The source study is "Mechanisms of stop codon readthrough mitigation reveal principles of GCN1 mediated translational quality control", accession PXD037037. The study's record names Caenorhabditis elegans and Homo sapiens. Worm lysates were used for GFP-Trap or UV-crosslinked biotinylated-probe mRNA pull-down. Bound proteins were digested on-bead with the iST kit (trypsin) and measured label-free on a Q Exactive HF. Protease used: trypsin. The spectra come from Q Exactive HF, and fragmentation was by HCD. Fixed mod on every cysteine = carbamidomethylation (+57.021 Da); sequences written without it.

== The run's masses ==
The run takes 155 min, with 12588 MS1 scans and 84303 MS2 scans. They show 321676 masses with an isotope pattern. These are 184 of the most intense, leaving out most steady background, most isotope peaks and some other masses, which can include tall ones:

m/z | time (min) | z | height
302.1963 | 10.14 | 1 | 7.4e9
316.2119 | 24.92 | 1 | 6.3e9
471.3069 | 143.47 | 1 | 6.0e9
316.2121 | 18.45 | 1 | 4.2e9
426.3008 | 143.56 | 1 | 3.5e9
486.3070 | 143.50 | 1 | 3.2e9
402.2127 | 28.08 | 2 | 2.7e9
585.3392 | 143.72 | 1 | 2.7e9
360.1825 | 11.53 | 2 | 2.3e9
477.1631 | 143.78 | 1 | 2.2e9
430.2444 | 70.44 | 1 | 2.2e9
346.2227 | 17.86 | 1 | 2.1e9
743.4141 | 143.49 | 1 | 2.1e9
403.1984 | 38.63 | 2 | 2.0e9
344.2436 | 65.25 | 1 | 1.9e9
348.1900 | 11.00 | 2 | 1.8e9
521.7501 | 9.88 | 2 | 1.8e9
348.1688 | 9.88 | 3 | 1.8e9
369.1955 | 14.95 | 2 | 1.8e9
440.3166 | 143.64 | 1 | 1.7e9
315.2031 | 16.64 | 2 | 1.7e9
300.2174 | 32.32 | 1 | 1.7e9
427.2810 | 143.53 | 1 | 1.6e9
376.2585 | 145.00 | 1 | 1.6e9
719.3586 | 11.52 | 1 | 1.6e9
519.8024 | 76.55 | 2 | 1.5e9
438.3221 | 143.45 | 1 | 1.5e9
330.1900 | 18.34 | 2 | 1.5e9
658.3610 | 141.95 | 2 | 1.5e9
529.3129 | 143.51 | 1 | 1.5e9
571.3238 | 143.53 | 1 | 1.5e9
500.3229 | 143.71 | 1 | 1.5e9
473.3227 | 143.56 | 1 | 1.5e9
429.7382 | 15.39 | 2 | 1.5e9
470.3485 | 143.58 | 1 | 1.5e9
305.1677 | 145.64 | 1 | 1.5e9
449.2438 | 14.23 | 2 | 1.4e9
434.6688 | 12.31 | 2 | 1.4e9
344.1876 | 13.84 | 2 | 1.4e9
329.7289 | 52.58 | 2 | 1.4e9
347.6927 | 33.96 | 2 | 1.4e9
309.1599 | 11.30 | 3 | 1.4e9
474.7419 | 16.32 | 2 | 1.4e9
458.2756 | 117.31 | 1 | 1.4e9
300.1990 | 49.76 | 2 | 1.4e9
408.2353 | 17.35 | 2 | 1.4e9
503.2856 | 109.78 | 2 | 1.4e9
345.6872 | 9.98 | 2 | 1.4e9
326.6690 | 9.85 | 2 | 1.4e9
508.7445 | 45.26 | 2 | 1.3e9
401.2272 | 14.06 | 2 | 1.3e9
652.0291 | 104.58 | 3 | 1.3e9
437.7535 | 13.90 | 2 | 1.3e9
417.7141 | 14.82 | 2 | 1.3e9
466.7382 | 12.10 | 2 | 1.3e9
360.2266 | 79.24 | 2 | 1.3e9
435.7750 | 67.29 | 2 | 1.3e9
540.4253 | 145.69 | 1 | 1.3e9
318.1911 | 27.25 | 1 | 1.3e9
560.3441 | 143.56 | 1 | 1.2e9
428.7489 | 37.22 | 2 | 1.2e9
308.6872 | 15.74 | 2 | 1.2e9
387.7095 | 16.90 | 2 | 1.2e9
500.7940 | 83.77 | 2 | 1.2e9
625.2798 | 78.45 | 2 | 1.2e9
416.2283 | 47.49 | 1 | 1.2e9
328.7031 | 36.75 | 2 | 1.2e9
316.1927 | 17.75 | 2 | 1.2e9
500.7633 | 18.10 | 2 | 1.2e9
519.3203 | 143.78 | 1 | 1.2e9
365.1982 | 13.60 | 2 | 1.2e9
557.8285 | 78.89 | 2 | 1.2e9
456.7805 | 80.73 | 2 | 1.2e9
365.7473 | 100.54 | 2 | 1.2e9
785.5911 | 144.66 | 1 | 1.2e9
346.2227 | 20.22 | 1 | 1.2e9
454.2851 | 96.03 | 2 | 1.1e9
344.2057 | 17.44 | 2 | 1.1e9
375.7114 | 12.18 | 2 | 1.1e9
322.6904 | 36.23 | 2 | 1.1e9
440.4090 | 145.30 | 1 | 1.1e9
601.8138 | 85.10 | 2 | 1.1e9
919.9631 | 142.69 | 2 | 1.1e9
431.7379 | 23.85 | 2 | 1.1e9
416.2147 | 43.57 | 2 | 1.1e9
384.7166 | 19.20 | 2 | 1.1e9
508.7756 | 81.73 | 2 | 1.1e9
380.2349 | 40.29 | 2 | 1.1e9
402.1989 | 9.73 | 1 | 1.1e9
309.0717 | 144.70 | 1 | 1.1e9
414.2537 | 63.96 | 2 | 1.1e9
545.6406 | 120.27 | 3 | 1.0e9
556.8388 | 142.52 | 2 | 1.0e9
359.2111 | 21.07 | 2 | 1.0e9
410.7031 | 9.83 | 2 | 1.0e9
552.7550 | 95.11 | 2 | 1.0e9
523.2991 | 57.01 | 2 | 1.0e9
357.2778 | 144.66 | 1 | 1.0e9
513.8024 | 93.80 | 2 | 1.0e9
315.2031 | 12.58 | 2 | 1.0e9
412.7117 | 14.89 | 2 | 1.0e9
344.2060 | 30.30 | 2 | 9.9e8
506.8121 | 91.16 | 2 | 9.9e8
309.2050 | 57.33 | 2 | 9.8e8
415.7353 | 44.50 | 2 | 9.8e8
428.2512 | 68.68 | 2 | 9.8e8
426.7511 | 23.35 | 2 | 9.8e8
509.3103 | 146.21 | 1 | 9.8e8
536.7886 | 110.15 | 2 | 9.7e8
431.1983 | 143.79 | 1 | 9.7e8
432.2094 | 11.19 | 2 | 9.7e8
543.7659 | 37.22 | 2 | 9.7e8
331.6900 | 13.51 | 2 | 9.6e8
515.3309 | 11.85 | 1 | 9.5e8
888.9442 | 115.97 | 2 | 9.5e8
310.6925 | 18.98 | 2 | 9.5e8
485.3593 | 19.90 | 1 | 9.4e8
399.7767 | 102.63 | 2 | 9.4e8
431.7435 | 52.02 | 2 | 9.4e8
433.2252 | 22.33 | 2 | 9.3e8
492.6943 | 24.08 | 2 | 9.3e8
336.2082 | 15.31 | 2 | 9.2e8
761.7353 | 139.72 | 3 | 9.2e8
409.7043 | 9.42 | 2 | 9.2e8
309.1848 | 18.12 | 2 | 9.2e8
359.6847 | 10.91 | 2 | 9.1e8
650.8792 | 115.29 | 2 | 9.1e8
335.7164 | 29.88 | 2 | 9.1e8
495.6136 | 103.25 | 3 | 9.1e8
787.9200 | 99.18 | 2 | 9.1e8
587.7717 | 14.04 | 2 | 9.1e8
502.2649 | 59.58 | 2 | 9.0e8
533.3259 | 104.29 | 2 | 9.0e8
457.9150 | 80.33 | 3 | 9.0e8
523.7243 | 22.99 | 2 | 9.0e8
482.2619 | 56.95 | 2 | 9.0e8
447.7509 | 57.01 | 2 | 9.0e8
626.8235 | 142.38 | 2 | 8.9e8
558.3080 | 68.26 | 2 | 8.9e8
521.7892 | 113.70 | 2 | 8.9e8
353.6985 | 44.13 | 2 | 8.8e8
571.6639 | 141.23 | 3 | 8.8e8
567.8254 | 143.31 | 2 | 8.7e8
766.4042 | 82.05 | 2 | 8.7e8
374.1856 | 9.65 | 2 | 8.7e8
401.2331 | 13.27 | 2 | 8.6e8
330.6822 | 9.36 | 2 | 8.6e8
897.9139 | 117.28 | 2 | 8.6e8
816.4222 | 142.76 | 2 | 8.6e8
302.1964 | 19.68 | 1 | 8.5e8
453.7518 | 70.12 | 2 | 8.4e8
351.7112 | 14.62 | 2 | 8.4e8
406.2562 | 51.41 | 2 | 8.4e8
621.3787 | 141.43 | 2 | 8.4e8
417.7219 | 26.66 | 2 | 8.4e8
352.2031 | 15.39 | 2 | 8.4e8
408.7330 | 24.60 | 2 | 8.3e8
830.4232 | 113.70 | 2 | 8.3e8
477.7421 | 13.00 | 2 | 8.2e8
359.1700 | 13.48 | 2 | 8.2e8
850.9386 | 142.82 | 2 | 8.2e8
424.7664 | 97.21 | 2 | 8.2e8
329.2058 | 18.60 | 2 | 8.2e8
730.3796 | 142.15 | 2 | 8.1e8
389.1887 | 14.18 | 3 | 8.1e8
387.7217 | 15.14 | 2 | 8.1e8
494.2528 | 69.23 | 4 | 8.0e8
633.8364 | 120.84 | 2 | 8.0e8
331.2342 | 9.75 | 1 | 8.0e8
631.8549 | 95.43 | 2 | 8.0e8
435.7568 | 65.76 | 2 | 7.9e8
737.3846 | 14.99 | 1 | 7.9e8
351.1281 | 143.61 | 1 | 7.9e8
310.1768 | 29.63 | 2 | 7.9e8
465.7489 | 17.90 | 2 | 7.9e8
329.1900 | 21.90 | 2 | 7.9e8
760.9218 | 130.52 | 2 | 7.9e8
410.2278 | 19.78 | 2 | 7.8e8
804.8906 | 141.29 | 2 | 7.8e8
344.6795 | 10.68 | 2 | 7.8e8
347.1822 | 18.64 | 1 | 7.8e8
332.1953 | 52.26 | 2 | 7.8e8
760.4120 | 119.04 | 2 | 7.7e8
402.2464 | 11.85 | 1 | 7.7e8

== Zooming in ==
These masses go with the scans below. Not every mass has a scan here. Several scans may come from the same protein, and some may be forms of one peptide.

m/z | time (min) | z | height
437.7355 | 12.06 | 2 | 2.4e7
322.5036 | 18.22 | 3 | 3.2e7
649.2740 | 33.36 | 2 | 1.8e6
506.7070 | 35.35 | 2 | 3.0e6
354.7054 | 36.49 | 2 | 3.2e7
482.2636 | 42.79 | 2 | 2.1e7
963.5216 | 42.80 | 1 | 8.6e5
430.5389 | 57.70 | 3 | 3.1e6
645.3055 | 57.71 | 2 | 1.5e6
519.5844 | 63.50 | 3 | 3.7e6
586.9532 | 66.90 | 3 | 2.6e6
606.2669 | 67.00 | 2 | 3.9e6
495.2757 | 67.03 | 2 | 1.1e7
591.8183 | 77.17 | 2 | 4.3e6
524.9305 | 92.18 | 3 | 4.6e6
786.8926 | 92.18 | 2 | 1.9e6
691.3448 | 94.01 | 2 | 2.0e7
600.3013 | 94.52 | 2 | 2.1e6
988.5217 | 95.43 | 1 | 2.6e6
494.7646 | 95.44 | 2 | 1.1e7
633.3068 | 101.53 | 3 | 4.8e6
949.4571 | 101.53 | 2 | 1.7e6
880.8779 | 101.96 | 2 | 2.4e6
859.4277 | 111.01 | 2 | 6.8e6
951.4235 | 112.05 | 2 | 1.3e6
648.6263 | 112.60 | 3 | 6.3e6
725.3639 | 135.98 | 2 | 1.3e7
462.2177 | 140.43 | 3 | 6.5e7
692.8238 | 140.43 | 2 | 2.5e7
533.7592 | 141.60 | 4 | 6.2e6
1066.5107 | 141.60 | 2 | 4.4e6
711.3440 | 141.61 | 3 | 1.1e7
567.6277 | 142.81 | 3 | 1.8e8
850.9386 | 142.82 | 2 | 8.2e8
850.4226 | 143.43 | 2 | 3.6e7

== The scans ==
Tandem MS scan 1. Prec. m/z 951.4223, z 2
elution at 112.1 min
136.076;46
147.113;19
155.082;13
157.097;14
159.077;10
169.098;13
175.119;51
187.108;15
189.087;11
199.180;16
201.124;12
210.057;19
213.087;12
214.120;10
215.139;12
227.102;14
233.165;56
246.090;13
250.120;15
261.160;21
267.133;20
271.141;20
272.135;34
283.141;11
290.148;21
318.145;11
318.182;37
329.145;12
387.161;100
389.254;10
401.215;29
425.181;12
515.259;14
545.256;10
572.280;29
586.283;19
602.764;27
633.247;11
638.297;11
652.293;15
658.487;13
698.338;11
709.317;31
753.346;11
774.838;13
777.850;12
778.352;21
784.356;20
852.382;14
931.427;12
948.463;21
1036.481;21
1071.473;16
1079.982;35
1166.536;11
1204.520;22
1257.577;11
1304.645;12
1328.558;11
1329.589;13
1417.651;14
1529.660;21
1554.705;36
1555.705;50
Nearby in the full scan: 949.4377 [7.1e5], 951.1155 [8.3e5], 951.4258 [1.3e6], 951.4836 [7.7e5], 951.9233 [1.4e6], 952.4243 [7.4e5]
Likeliest peptide: RDN(+0.98)GKPDFSADVNMSTF, probability 99%
Assignments: 267.133: y2, 272.135: b2, 387.161: b3, 572.280: b5, 784.356: b7, 931.427: b8, 1204.520: b11, 602.764: b11(2+), 652.293: b12(2+), 709.317: b13(2+), 774.838: b14(2+), 1071.473: b10-H2O, 329.145: int(DVN), 633.247: int(PDFSAD)

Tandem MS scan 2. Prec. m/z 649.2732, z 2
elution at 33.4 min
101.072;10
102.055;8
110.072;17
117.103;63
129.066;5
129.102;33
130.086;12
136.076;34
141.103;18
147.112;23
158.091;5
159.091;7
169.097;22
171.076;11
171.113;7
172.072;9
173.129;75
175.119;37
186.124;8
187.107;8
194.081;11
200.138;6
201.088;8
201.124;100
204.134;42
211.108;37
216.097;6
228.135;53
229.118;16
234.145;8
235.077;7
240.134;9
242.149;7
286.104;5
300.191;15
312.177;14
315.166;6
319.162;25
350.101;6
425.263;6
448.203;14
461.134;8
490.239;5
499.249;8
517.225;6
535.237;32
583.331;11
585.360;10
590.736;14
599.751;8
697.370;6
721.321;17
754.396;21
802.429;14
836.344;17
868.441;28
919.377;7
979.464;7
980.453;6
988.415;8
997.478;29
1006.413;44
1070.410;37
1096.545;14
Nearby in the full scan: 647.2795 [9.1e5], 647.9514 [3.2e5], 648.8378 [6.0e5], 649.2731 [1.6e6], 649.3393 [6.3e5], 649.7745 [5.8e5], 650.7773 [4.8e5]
Likeliest peptide: VQSM(+15.99)DWSEDGK, probability 99%
Assignments: 147.112: y1, 204.134: y2, 319.162: y3, 448.203: y4, 535.237: y5, 721.321: y6, 836.344: y7, 1070.410: y9, 228.135: b2, 315.166: b3, 129.102: y1-H2O, 130.086: y1-NH3, 186.124: y2-H2O, 187.107: y2-NH3, 517.225: y5-H2O, 919.377: y8-CH4SO, 1006.413: y9-CH4SO, 590.736: y10-H2O(2+), 211.108: b2-NH3, 200.138: a2, 350.101: int(SM(+15.99)D), 101.072: imm(Q), 102.055: imm(E), 159.091: imm(W)

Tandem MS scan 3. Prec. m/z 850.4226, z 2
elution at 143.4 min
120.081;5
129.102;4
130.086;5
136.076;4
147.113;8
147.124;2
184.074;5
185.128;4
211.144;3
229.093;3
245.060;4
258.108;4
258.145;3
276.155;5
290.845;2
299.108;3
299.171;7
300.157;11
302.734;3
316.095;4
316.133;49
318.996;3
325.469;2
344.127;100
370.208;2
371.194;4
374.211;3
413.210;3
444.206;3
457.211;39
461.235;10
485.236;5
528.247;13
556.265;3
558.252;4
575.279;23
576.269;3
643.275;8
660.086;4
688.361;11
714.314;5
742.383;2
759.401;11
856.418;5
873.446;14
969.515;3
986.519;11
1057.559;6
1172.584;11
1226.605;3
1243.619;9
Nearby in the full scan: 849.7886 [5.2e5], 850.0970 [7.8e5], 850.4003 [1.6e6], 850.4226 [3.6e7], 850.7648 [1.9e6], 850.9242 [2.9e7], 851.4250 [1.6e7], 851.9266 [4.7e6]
Likeliest peptide: M(+15.99)N(-17.03)VLADALNAINNAEK, probability 75%; none of these, probability 25%
Assignments: 147.113: y1, 276.155: y2, 461.235: y4, 575.279: y5, 688.361: y6, 759.401: y7, 873.446: y8, 986.519: y9, 1057.559: y10, 1172.584: y11, 1243.619: y12, 245.060: b2, 344.127: b3, 457.211: b4, 528.247: b5, 643.275: b6, 714.314: b7, 129.102: y1-H2O, 130.086: y1-NH3, 258.145: y2-H2O, 444.206: y4-NH3, 558.252: y5-NH3, 742.383: y7-NH3, 856.418: y8-NH3, 969.515: y9-NH3, 1226.605: y12-NH3, 316.133: a3, 185.128: int(LA), 229.093: int(NN), 258.108: int(ADA), 299.171: int(ALN), 300.157: int(LAD), 370.208: int(ALNA), 371.194: int(LADA)

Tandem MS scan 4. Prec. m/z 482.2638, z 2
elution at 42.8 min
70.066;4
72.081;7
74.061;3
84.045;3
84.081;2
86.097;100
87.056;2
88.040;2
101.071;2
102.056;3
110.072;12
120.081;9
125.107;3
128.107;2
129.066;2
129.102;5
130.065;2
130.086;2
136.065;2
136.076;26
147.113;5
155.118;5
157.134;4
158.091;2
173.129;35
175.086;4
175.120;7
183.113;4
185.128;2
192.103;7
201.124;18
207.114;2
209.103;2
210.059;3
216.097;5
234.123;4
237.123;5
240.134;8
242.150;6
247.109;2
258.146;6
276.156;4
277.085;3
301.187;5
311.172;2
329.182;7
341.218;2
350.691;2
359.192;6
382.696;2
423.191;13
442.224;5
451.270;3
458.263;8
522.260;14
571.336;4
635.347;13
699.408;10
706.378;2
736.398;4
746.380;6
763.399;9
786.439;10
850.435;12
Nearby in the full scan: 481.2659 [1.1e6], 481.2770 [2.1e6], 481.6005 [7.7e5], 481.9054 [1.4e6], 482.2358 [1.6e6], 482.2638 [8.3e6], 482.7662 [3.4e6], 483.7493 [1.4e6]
Likeliest peptide: LSGAIVM(+15.99)EK, probability 90%
Assignments: 147.113: y1, 276.156: y2, 423.191: y3, 522.260: y4, 635.347: y5, 706.378: y6, 763.399: y7, 850.435: y8, 201.124: b2, 258.146: b3, 329.182: b4, 129.102: y1-H2O, 130.086: y1-NH3, 359.192: y3-CH4SO, 458.263: y4-CH4SO, 699.408: y7-CH4SO, 746.380: y7-NH3, 786.439: y8-CH4SO, 183.113: b2-H2O, 240.134: b3-H2O, 311.172: b4-H2O, 173.129: a2, 301.187: a4, 101.071: int(GA-CO), 129.066: int(GA), 157.134: int(AI-CO), 185.128: int(AI), 216.097: int(SGA), 242.150: int(GAI), 277.085: int(M(+15.99)E), 341.218: int(GAIV), 72.081: imm(V), 84.045: imm(E-H2O), 84.081: imm(K-NH3), 86.097: imm(L/I), 102.056: imm(E)

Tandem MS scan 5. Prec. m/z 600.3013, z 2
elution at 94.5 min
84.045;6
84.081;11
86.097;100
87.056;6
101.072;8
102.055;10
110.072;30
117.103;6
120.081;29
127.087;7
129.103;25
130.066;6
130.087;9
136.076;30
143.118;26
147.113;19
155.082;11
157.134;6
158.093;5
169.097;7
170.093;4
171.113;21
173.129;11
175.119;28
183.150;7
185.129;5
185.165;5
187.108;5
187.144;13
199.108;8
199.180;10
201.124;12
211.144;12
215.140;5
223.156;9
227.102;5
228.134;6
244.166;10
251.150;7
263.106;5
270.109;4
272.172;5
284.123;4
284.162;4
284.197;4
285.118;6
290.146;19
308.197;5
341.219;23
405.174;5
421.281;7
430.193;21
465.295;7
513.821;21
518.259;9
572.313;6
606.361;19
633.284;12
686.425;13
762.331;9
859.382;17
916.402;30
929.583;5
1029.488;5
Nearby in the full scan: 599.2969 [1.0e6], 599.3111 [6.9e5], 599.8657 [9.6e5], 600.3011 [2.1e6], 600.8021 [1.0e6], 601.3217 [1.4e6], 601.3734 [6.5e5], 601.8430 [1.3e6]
Likeliest peptide: GLLGPEDLDDR, probability 99%
Assignments: 175.119: y1, 290.146: y2, 405.174: y3, 518.259: y4, 633.284: y5, 762.331: y6, 859.382: y7, 430.193: y7(2+), 916.402: y8, 1029.488: y9, 171.113: b2, 284.197: b3, 341.219: b4, 158.093: y1-NH3, 143.118: a2, 127.087: int(GP-CO), 155.082: int(GP), 199.108: int(PE-CO), 227.102: int(PE), 284.123: int(GPE), 84.045: imm(E-H2O), 86.097: imm(L/I), 102.055: imm(E)

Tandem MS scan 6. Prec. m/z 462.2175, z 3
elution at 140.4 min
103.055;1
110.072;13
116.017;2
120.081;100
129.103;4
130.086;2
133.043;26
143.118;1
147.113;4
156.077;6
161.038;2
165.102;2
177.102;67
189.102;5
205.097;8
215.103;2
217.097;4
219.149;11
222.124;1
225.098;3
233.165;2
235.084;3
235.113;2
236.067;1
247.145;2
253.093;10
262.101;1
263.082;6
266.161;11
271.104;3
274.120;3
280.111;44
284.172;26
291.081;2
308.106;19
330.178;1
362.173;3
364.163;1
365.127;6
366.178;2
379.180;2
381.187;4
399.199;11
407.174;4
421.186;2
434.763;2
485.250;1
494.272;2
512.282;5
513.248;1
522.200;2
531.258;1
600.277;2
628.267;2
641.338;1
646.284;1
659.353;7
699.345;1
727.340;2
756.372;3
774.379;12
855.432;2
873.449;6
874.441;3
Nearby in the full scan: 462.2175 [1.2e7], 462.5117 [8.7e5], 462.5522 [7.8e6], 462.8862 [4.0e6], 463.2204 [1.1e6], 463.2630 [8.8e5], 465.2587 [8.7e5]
Likeliest peptide: GFCFVDFIDHK, probability 99%
Assignments: 147.113: y1, 284.172: y2, 399.199: y3, 512.282: y4, 659.353: y5, 330.178: y5(2+), 774.379: y6, 873.449: y7, 205.097: b2, 365.127: b3, 129.103: y1-H2O, 130.086: y1-NH3, 266.161: y2-H2O, 381.187: y3-H2O, 494.272: y4-H2O, 641.338: y5-H2O, 756.372: y6-H2O, 379.180: y6-NH3(2+), 855.432: y7-H2O, 177.102: a2, 215.103: int(VD), 219.149: int(FV-CO), 225.098: int(DH-CO), 247.145: int(FV), 253.093: int(DH), 280.111: int(FC-CO), 308.106: int(FC), 362.173: int(FVD), 366.178: int(IDH), 407.174: int(CFV), 513.248: int(FIDH), 522.200: int(CFVD), 110.072: imm(H), 120.081: imm(F), 133.043: imm(C(cam))

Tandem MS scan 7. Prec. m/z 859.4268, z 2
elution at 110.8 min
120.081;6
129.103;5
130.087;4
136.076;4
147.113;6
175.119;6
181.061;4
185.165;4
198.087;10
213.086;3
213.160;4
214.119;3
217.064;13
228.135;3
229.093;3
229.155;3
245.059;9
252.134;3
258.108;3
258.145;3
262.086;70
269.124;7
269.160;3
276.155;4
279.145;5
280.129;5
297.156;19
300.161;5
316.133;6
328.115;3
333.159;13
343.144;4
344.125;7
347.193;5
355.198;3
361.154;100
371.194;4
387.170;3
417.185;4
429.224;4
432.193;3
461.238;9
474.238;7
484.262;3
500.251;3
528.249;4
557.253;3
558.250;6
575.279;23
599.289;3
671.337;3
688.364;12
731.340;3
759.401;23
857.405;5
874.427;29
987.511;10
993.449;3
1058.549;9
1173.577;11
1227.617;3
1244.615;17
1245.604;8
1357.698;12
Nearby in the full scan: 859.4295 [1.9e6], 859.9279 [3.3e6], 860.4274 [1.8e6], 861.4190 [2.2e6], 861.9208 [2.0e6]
Likeliest peptide: M(+15.99)NVLADALN(+0.98)AINNAEK, probability 99%
Assignments: 147.113: y1, 276.155: y2, 347.193: y3, 461.238: y4, 575.279: y5, 688.364: y6, 759.401: y7, 874.427: y8, 987.511: y9, 1058.549: y10, 1173.577: y11, 1244.615: y12, 1357.698: y13, 262.086: b2, 361.154: b3, 474.238: b4, 731.340: b7, 129.103: y1-H2O, 130.087: y1-NH3, 258.145: y2-H2O, 558.250: y5-NH3, 671.337: y6-NH3, 857.405: y8-NH3, 198.087: b2-CH4SO, 245.059: b2-NH3, 297.156: b3-CH4SO, 343.144: b3-H2O, 344.125: b3-NH3, 528.249: b5-NH3, 333.159: a3, 185.165: int(VL-CO), 213.160: int(VL), 214.119: int(NV), 228.135: int(IN), 229.093: int(NN), 258.108: int(ADA), 371.194: int(LADA)

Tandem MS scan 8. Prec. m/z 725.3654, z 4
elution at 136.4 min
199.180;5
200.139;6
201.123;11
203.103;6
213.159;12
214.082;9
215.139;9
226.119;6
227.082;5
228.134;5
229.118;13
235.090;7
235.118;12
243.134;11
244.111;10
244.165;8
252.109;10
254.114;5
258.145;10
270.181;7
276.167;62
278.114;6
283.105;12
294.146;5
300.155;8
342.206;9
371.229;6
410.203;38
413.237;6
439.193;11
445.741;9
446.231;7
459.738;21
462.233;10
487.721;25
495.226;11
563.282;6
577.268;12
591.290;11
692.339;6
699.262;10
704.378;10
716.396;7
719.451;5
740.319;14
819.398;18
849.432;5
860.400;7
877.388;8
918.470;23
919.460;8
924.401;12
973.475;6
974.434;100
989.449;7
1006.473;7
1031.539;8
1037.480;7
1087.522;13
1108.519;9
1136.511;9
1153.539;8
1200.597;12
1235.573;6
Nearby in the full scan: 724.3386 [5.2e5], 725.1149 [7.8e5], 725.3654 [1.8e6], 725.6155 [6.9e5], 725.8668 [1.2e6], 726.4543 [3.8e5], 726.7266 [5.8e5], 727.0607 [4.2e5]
Likeliest peptide: WGAPVHTQEFVSTTGVLIPHYDADTR picked at isotope +1, probability 90%
Assignments: 276.167: y2, 462.233: y4, 577.268: y5, 740.319: y6, 877.388: y7, 439.193: y7(2+), 974.434: y8, 487.721: y8(2+), 1087.522: y9, 1200.597: y10, 244.111: b2, 1006.473: b9, 1153.539: b10, 849.432: b16(2+), 860.400: b8-NH3, 989.449: b9-NH3, 495.226: b9-NH3(2+), 1136.511: b10-NH3, 1235.573: b11-NH3, 203.103: int(TT), 213.159: int(VL), 226.119: int(GAP), 235.118: int(PH), 258.145: int(TGV), 270.181: int(GVL), 371.229: int(TGVL), 692.339: int(PVHTQE)

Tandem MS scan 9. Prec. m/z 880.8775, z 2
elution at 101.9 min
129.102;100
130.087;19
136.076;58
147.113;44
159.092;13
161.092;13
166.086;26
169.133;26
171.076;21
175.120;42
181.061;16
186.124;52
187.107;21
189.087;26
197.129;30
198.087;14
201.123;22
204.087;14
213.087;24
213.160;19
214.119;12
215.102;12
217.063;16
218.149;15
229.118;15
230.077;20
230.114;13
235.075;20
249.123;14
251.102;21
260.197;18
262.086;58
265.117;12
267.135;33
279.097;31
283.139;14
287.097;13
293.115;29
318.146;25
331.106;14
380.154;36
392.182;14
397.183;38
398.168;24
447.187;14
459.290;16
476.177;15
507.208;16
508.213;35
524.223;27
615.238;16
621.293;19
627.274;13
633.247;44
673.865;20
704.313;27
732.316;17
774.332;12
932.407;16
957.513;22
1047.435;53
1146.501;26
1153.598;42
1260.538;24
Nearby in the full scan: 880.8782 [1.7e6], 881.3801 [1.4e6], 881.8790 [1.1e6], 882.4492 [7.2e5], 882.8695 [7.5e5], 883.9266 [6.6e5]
Likeliest peptide: DNGKPDFSADVNM(+15.99)STF, probability 99%
Assignments: 166.086: y1, 267.135: y2, 615.238: y5, 230.077: b2, 287.097: b3, 627.274: b6, 774.332: b7, 932.407: b9, 1047.435: b10, 524.223: b10(2+), 1146.501: b11, 1260.538: b12, 249.123: y2-H2O, 397.183: b4-H2O, 398.168: b4-NH3, 447.187: int(PDFS), 476.177: int(DVNM(+15.99)), 633.247: int(PDFSAD)

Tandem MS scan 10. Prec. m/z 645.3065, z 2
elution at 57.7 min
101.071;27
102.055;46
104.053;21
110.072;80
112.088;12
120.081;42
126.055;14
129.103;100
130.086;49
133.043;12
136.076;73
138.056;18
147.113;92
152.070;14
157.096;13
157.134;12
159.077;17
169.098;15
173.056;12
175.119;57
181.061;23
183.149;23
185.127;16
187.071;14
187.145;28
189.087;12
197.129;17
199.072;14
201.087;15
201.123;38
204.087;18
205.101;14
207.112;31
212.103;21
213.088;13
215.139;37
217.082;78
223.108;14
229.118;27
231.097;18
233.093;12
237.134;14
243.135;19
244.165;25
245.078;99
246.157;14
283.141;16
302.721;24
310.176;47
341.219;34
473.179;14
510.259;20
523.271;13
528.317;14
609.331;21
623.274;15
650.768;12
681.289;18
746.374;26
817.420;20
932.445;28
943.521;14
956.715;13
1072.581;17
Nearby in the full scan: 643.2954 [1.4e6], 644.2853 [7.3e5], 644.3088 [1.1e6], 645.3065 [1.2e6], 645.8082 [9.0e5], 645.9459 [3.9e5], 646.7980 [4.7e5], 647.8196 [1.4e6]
Likeliest peptide: DELDAHVAEYK, probability 99%
Assignments: 147.113: y1, 310.176: y2, 510.259: y4, 609.331: y5, 746.374: y6, 817.420: y7, 932.445: y8, 523.271: y9(2+), 245.078: b2, 473.179: b4, 681.289: b6, 129.103: y1-H2O, 130.086: y1-NH3, 217.082: a2, 102.055: imm(E), 110.072: imm(H), 136.076: imm(Y)

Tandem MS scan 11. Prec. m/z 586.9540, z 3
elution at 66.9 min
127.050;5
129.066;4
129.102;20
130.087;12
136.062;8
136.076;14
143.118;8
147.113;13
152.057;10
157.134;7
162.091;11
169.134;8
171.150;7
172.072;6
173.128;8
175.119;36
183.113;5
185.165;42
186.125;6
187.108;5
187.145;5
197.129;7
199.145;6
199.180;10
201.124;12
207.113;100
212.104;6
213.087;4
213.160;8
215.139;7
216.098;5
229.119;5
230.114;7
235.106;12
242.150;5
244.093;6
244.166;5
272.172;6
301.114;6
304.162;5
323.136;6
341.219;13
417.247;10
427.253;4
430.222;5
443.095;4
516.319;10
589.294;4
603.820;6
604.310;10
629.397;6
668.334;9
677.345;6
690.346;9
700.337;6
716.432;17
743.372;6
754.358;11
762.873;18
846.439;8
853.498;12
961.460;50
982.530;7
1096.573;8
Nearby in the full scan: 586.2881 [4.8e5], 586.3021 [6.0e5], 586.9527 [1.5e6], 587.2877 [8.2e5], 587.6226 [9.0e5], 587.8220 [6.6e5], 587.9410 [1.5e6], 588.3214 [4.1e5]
Likeliest peptide: SFGNEQNEHSIVLER, probability 99%
Assignments: 175.119: y1, 304.162: y2, 417.247: y3, 516.319: y4, 629.397: y5, 716.432: y6, 853.498: y7, 427.253: y7(2+), 982.530: y8, 1096.573: y9, 677.345: y11(2+), 762.873: y13(2+), 235.106: b2, 603.820: y10-H2O(2+), 604.310: y10-NH3(2+), 668.334: y11-H2O(2+), 754.358: y13-NH3(2+), 207.113: a2, 172.072: int(GN), 173.128: int(SI-CO), 183.113: int(SI-H2O), 185.165: int(IV-CO), 201.124: int(SI), 213.160: int(IV), 216.098: int(NE-CO), 244.093: int(NE), 301.114: int(GNE)

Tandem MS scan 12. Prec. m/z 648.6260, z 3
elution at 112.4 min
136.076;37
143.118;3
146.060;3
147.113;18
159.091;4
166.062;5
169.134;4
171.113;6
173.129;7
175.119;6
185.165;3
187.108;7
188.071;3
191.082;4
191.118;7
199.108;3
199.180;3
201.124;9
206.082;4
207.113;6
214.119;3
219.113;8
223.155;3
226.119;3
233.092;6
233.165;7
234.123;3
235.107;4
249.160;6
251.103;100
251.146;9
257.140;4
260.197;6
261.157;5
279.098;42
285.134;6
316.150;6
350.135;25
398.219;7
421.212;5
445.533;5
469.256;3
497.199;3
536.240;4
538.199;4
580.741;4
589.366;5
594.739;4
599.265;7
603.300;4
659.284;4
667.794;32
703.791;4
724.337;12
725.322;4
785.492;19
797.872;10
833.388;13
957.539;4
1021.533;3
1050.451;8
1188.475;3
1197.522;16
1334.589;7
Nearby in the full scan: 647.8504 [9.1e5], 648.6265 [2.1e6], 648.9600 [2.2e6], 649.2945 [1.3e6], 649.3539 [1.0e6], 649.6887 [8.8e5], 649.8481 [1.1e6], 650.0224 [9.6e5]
Likeliest peptide: DYAFIHFN(+0.98)ERDDCLK, probability 40%; none of these, probability 60%
Assignments: 147.113: y1, 260.197: y2, 1050.451: y8, 1197.522: y9, 599.265: y9(2+), 1334.589: y10, 667.794: y10(2+), 724.337: y11(2+), 797.872: y12(2+), 833.388: y13(2+), 279.098: b2, 350.135: b3, 497.199: b4, 659.284: y10-NH3(2+), 251.103: a2, 191.118: int(AF-CO), 207.113: int(YA-CO), 219.113: int(AF), 235.107: int(YA), 257.140: int(HF-CO), 285.134: int(HF), 398.219: int(FIH), 469.256: int(AFIH), 136.076: imm(Y)

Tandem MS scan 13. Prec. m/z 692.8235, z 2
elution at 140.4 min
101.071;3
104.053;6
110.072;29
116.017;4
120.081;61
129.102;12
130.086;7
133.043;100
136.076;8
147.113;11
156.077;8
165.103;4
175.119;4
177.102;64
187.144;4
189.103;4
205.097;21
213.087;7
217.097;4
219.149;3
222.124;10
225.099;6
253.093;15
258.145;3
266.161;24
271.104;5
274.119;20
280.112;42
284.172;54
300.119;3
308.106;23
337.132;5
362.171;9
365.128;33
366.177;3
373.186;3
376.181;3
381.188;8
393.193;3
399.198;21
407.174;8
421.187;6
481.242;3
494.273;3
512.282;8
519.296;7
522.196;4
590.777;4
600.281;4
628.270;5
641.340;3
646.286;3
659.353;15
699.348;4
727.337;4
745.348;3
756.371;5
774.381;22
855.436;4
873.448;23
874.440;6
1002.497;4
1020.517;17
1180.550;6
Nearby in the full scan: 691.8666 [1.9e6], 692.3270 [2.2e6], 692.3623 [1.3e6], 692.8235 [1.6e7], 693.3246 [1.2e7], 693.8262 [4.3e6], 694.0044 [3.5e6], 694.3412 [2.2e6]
The same neutral mass as scan 6, in a different charge state and at about the same time. The peaks in common include that scan's b3, y1, y2, y3, y4, y5, y6 and y7.
Likeliest peptide: GFCFVDFIDHK, probability 99%
Assignments: 147.113: y1, 284.172: y2, 399.198: y3, 512.282: y4, 659.353: y5, 774.381: y6, 873.448: y7, 1020.517: y8, 1180.550: y9, 590.777: y9(2+), 205.097: b2, 365.128: b3, 129.102: y1-H2O, 130.086: y1-NH3, 266.161: y2-H2O, 381.188: y3-H2O, 494.273: y4-H2O, 641.340: y5-H2O, 756.371: y6-H2O, 855.436: y7-H2O, 1002.497: y8-H2O, 177.102: a2, 337.132: a3, 225.099: int(DH-CO), 253.093: int(DH), 280.112: int(FC-CO), 308.106: int(FC), 362.171: int(FVD), 366.177: int(IDH), 407.174: int(CFV), 110.072: imm(H), 120.081: imm(F), 133.043: imm(C(cam))

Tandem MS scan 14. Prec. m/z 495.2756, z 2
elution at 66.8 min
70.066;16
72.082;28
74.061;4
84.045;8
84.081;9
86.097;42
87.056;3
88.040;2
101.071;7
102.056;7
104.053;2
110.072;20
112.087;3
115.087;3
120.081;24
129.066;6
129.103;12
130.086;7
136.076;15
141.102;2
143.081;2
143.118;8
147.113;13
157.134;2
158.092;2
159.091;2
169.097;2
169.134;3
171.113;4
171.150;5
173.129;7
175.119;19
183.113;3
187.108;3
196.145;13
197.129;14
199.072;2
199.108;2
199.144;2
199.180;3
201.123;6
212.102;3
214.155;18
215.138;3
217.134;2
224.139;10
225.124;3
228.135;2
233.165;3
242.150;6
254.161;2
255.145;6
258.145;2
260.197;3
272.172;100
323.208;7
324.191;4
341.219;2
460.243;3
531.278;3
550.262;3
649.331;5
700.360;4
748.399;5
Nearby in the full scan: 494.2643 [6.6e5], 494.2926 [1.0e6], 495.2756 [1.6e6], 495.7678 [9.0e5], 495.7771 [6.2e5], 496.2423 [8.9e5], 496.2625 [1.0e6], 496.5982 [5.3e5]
Likeliest peptide: QIVVYDPR, probability 99%
Assignments: 175.119: y1, 272.172: y2, 550.262: y4, 649.331: y5, 748.399: y6, 242.150: b2, 341.219: b3, 158.092: y1-NH3, 254.161: y2-H2O, 255.145: y2-NH3, 224.139: b2-H2O, 225.124: b2-NH3, 323.208: b3-H2O, 324.191: b3-NH3, 101.071: a1, 214.155: a2, 171.150: int(VV-CO), 199.144: int(VV), 70.066: imm(P), 72.082: imm(V), 84.045: imm(Q-NH3), 86.097: imm(L/I), 88.040: imm(D), 112.087: imm(R-NH3), 136.076: imm(Y)

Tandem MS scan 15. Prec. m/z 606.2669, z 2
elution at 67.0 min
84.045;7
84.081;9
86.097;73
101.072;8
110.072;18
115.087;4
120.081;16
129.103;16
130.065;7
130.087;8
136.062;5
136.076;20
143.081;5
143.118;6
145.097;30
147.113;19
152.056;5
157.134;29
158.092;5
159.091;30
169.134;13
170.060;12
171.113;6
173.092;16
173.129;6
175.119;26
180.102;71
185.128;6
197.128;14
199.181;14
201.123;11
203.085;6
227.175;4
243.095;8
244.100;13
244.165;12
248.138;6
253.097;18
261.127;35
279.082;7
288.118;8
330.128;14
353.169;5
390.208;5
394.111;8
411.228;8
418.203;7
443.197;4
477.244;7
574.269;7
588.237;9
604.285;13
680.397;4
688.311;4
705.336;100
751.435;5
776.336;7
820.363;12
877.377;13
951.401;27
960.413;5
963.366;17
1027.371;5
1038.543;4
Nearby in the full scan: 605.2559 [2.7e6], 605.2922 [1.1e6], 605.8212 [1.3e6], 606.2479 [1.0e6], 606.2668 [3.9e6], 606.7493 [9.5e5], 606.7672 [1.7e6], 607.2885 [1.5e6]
Likeliest peptide: LM(+15.99)MDPMSGASR, probability 99%
Assignments: 175.119: y1, 390.208: y4, 477.244: y5, 705.336: y7, 353.169: y7(2+), 820.363: y8, 951.401: y9, 261.127: b2, 158.092: y1-NH3, 688.311: y7-NH3, 197.128: b2-CH4SO, 443.197: b4-CH4SO, 574.269: p-CH4SO(2+), 394.111: int(M(+15.99)MD), 86.097: imm(L/I)

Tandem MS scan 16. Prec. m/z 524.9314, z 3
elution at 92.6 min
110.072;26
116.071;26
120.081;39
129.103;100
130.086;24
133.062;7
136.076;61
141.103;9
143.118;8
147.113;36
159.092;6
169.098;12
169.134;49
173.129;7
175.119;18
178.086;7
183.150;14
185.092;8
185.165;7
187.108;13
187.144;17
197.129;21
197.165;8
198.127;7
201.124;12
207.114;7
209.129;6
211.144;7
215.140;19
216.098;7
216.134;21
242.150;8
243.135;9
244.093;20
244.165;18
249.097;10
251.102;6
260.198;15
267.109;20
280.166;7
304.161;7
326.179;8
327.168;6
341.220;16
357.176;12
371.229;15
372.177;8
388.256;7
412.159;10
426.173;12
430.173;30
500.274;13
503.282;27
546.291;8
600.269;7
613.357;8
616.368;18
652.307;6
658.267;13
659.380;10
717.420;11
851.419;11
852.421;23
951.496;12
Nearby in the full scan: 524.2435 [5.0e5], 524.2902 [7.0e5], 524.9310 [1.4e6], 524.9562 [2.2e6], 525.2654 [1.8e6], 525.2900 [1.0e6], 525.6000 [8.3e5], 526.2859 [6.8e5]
Likeliest peptide: EHYPMLETLQSKP, probability 90%
Assignments: 116.071: y1, 244.165: y2, 267.109: b2, 430.173: b3, 658.267: b5, 249.097: b2-H2O, 412.159: b3-H2O, 110.072: imm(H), 136.076: imm(Y)
Likely co-fragmented peptide: KIEELNETIDQLK (3+, m/z 524.96): 147.113: y1, 260.198: y2, 371.229: b3, 388.256: y3, 500.274: b4, 503.282: y4, 613.357: b5, 616.368: y5, 717.420: y6

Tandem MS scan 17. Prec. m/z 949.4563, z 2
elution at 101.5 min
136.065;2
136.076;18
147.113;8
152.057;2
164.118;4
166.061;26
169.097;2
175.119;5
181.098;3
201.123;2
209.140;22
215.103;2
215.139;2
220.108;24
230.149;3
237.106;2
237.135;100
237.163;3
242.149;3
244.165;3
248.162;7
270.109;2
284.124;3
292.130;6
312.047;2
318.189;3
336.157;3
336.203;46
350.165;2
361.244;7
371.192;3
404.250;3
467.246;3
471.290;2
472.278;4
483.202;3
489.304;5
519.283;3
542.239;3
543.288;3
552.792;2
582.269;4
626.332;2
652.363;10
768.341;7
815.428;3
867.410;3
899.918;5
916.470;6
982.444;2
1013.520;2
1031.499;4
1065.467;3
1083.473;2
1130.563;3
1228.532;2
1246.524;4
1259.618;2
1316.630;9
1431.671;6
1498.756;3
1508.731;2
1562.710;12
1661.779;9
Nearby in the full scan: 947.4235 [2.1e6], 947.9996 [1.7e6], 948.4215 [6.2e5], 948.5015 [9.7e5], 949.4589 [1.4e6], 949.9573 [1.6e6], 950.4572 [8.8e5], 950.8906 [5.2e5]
Likeliest peptide: VHVMDGEVDTYYQLTK, probability 99%
Assignments: 147.113: y1, 248.162: y2, 361.244: y3, 489.304: y4, 652.363: y5, 815.428: y6, 916.470: y7, 1031.499: y8, 1130.563: y9, 1259.618: y10, 1316.630: y11, 1431.671: y12, 1562.710: y13, 1661.779: y14, 899.918: y15(2+), 237.135: b2, 336.203: b3, 467.246: b4, 582.269: b5, 768.341: b7, 867.410: b8, 982.444: b9, 1083.473: b10, 542.239: b10(2+), 1246.524: b11, 230.149: y2-H2O, 471.290: y4-H2O, 472.278: y4-NH3, 318.189: b3-H2O, 1065.467: b10-H2O, 1228.532: b11-H2O, 209.140: a2, 215.103: int(VD), 215.139: int(LT), 242.149: int(QL), 292.130: int(YQ), 483.202: int(HVMD), 136.076: imm(Y)

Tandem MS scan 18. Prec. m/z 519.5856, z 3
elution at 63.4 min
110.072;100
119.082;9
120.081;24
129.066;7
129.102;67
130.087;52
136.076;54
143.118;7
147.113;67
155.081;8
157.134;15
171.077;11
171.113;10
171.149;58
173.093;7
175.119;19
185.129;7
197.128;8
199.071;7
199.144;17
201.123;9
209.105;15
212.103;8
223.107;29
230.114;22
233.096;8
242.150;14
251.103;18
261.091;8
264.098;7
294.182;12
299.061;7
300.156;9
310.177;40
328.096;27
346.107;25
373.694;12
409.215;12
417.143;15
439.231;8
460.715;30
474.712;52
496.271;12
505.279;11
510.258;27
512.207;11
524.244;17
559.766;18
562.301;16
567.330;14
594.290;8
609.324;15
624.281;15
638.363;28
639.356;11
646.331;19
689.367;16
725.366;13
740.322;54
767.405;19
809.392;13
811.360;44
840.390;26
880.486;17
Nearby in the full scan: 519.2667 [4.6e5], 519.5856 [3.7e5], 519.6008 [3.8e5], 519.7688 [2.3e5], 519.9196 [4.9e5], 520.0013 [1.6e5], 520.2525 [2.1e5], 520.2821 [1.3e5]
Relative to scan 10, the neutral mass is about 267.14 Da heavier. The peaks in common include that scan's y1, y2, y4 and y5. Moved by the same mass: scan 10's b2 to 512.207 (b4 here), b4 to 740.322 (b6 here).
Likeliest peptide: (-17.03)-QRDELDAHVAEYK, probability 99%
Assignments: 147.113: y1, 310.177: y2, 510.258: y4, 609.324: y5, 373.694: y6(2+), 409.215: y7(2+), 512.207: b4, 740.322: b6, 811.360: b7, 474.712: b8(2+), 524.244: b9(2+), 559.766: b10(2+), 624.281: b11(2+), 129.102: y1-H2O, 130.087: y1-NH3, 143.118: int(VA-CO), 171.113: int(VA), 209.105: int(AH), 300.156: int(LDA), 110.072: imm(H), 136.076: imm(Y)

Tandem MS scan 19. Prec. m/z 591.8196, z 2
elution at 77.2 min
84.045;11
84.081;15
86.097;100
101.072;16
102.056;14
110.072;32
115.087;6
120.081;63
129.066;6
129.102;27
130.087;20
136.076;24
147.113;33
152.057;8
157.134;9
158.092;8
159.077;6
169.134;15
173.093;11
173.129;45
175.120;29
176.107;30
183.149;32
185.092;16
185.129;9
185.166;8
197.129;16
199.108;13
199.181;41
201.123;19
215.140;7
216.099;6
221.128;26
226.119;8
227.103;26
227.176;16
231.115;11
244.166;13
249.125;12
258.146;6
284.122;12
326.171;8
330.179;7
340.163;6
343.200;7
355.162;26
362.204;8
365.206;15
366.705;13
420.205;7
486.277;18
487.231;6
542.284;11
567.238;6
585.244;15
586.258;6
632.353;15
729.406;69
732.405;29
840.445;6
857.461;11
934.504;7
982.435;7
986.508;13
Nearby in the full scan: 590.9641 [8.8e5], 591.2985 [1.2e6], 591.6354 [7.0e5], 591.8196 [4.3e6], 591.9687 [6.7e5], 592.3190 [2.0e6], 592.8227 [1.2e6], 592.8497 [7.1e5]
Likeliest peptide: VPEQPPVNFR, probability 99%
Assignments: 175.120: y1, 632.353: y5, 729.406: y6, 365.206: y6(2+), 857.461: y7, 986.508: y8, 542.284: y9(2+), 197.129: b2, 326.171: b3, 158.092: y1-NH3, 840.445: y7-NH3, 169.134: a2, 355.162: int(PEQ), 84.045: imm(E-H2O), 101.072: imm(Q), 102.056: imm(E), 120.081: imm(F)

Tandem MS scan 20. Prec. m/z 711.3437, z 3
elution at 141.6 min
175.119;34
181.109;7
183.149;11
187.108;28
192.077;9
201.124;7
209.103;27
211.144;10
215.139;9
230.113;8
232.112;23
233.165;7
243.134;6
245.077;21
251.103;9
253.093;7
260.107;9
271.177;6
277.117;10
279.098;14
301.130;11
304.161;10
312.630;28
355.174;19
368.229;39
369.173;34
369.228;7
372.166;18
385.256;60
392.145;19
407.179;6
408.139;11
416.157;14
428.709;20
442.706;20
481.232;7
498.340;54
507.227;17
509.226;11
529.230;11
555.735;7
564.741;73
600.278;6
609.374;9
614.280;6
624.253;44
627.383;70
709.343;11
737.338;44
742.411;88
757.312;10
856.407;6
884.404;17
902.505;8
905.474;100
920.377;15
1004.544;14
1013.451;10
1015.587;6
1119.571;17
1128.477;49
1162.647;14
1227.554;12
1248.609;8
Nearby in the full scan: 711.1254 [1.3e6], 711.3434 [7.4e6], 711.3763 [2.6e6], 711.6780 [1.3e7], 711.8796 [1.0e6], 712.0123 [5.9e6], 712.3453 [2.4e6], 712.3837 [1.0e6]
Likeliest peptide: AHYHDLFEDVYDELPLR, probability 99%
Assignments: 175.119: y1, 385.256: y3, 498.340: y4, 627.383: y5, 742.411: y6, 905.474: y7, 1004.544: y8, 1119.571: y9, 1248.609: y10, 209.103: b2, 372.166: b3, 509.226: b4, 624.253: b5, 312.630: b5(2+), 737.338: b6, 369.173: b6(2+), 884.404: b7, 442.706: b7(2+), 1013.451: b8, 507.227: b8(2+), 1128.477: b9, 564.741: b9(2+), 1227.554: b10, 614.280: b10(2+), 271.177: y2-NH3, 368.229: y3-NH3, 609.374: y5-H2O, 555.735: b9-H2O(2+), 181.109: a2, 481.232: a4, 709.343: a6, 856.407: a7, 183.149: int(LP-CO), 211.144: int(LP), 215.139: int(EL-CO), 243.134: int(EL), 245.077: int(ED), 251.103: int(YD-CO), 253.093: int(HD), 277.117: int(FE), 279.098: int(YD), 301.130: int(HY), 392.145: int(FED), 408.139: int(YDE), 416.157: int(YHD)

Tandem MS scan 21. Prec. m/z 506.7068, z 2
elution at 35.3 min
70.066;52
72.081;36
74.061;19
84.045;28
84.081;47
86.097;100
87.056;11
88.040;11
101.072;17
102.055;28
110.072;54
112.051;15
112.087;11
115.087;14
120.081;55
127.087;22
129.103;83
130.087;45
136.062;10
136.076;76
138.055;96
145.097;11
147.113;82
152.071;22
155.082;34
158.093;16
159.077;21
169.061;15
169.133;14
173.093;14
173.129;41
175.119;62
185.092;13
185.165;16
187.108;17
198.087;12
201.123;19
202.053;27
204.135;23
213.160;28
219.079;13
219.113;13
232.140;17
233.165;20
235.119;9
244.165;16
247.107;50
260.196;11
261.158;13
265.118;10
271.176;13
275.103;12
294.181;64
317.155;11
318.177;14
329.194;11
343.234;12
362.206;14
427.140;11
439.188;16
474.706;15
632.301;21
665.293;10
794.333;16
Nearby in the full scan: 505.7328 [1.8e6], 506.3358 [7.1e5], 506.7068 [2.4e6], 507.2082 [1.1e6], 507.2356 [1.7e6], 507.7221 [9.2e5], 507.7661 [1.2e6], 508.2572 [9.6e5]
Likeliest peptide: AM(+15.99)EEW(+31.99)NGK, probability 40%; none of these, probability 60%
Assignments: 147.113: y1, 204.135: y2, 318.177: y3, 665.293: y5, 794.333: y6, 219.079: b2, 129.103: y1-H2O, 130.087: y1-NH3, 187.108: y2-NH3, 155.082: b2-CH4SO, 474.706: p-CH4SO(2+), 84.045: imm(E-H2O), 84.081: imm(K-NH3), 87.056: imm(N), 102.055: imm(E)

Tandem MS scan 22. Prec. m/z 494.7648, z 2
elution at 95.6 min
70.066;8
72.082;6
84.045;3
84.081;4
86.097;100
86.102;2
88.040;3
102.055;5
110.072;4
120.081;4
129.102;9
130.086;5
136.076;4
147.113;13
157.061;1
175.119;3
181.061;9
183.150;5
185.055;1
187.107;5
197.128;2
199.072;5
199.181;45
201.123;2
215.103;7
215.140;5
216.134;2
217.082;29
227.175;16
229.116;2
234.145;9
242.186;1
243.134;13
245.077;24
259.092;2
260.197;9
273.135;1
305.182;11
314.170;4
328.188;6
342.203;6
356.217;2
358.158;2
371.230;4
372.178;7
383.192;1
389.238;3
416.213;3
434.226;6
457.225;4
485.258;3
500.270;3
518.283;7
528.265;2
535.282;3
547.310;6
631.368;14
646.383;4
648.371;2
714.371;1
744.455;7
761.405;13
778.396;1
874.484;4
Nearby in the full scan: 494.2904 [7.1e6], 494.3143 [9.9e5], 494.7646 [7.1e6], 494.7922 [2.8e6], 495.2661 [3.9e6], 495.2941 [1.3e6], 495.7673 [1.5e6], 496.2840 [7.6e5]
Likeliest peptide: DEILEELK, probability 95%
Assignments: 147.113: y1, 260.197: y2, 389.238: y3, 518.283: y4, 631.368: y5, 744.455: y6, 245.077: b2, 358.158: b3, 129.102: y1-H2O, 130.086: y1-NH3, 242.186: y2-H2O, 371.230: y3-H2O, 500.270: y4-H2O, 88.040: a1, 217.082: a2, 215.140: int(EI-CO), 243.134: int(EI), 259.092: int(EE), 356.217: int(EIL), 372.178: int(LEE), 485.258: int(EILE), 84.045: imm(E-H2O), 84.081: imm(K-NH3), 86.097: imm(L/I), 102.055: imm(E)
Likely co-fragmented peptide: LLDVLEASK (2+, m/z 494.29): 227.175: b2, 234.145: y2, 305.182: y3, 342.203: b3, 434.226: y4, 547.310: y5, 761.405: y7, 874.484: y8

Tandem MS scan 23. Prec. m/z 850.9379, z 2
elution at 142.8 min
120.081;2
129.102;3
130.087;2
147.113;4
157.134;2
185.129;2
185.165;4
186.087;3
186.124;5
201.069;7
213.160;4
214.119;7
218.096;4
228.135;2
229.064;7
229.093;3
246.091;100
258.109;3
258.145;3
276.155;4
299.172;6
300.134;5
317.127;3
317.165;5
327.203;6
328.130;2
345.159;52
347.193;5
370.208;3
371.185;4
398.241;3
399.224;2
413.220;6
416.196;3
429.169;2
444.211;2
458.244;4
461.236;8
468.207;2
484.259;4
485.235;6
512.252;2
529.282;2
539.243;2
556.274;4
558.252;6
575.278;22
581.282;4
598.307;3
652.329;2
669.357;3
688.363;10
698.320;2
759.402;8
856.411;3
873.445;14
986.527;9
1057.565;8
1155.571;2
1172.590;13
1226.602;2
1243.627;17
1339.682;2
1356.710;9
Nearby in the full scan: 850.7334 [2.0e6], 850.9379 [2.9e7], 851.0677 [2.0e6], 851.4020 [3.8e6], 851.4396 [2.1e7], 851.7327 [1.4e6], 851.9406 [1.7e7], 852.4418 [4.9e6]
Compared with scan 7, the neutral mass is about 16.98 Da lighter. Shared peaks include scan 7's y1, y2, y3, y4, y5, y6 and y7.
Likeliest peptide: MNVLADALNAINNAEK, probability 99%
Assignments: 147.113: y1, 276.155: y2, 347.193: y3, 461.236: y4, 575.278: y5, 688.363: y6, 759.402: y7, 873.445: y8, 986.527: y9, 1057.565: y10, 1172.590: y11, 1243.627: y12, 1356.710: y13, 246.091: b2, 345.159: b3, 458.244: b4, 529.282: b5, 129.102: y1-H2O, 130.087: y1-NH3, 258.145: y2-H2O, 444.211: y4-NH3, 558.252: y5-NH3, 856.411: y8-NH3, 1155.571: y11-NH3, 1226.602: y12-NH3, 1339.682: y13-NH3, 229.064: b2-NH3, 328.130: b3-NH3, 512.252: b5-NH3, 698.320: b7-NH3, 218.096: a2, 317.165: a3, 157.134: int(LA-CO), 185.129: int(LA), 185.165: int(VL-CO), 186.087: int(NA), 186.124: int(NV-CO), 213.160: int(VL), 214.119: int(NV), 228.135: int(LN), 229.093: int(NN), 258.109: int(ADA), 299.172: int(ALN), 327.203: int(NVL), 370.208: int(ALNA), 398.241: int(NVLA), 399.224: int(VLAD)

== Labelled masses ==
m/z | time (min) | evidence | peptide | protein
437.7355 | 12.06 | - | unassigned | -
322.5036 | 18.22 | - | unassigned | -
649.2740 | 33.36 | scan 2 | VQSM(+15.99)DWSEDGK | pod-1
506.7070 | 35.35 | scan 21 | AM(+15.99)EEW(+31.99)NGK (only a guess) | hrpr-1, if the peptide is right
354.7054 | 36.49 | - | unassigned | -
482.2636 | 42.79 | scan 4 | LSGAIVM(+15.99)EK | -
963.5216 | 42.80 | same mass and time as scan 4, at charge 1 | LSGAIVM(+15.99)EK | -
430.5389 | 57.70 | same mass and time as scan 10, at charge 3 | DELDAHVAEYK | bckd-1A
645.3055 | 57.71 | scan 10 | DELDAHVAEYK | bckd-1A
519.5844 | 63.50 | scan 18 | (-17.03)-QRDELDAHVAEYK | bckd-1A
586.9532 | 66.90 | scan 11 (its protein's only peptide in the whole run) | SFGNEQNEHSIVLER | F-box domain-containing protein (Q22842) (rests on one peptide)
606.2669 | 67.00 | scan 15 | LM(+15.99)MDPMSGASR | hrpr-1
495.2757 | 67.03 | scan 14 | QIVVYDPR | pod-1
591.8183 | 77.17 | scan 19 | VPEQPPVNFR | pod-1
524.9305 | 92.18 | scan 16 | EHYPMLETLQSKP | bckd-1A
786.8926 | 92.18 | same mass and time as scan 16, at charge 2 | EHYPMLETLQSKP | bckd-1A
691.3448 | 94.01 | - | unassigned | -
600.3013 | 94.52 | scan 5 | GLLGPEDLDDR | hrpr-1
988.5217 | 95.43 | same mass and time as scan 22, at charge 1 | DEILEELK | hrpr-1
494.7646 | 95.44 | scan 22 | DEILEELK | hrpr-1
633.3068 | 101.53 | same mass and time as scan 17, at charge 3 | VHVMDGEVDTYYQLTK | pod-1
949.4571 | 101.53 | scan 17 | VHVMDGEVDTYYQLTK | pod-1
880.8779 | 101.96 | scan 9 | DNGKPDFSADVNM(+15.99)STF | hrpr-1
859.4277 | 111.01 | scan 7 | M(+15.99)NVLADALN(+0.98)AINNAEK | rps-15a
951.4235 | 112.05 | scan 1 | RDN(+0.98)GKPDFSADVNMSTF | hrpr-1
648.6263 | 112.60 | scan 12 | DYAFIHFN(+0.98)ERDDCLK (only a guess) | hrpr-1, if the peptide is right
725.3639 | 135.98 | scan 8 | WGAPVHTQEFVSTTGVLIPHYDADTR picked at isotope +1 | pod-1
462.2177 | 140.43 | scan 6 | GFCFVDFIDHK | hrpr-1
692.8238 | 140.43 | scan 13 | GFCFVDFIDHK | hrpr-1
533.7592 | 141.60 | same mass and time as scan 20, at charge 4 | AHYHDLFEDVYDELPLR | bckd-1A
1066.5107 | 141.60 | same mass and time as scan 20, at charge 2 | AHYHDLFEDVYDELPLR | bckd-1A
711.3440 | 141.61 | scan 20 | AHYHDLFEDVYDELPLR | bckd-1A
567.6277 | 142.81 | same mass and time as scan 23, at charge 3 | MNVLADALNAINNAEK | rps-15a
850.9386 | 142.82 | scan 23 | MNVLADALNAINNAEK | rps-15a
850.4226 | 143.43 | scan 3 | M(+15.99)N(-17.03)VLADALNAINNAEK (uncertain) | rps-15a, if the peptide is right

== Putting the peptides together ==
- Scans 1, 5, 6, 9, 13, 15 and 22: 6 peptides of RRM domain-containing protein (hrpr-1, Q9NLD1). These scans cover residues 83-93, 231-241, 295-302, 326-336 and 595-611 of its 611 residues. Scans 12 and 21 may belong here too.
- Scans 2, 8, 14, 17 and 19: 5 peptides of Coronin-7 (pod-1, K8ESK9). These scans cover residues 217-227, 238-245, 294-319, 366-381 and 563-572 of its 1136 residues.
- Scans 10, 16, 18 and 20: 4 peptides of 2-oxoisovalerate dehydrogenase subunit alpha, mitochondrial (bckd-1A, O45924). These scans cover residues 386-402 and 406-431 of its 431 residues.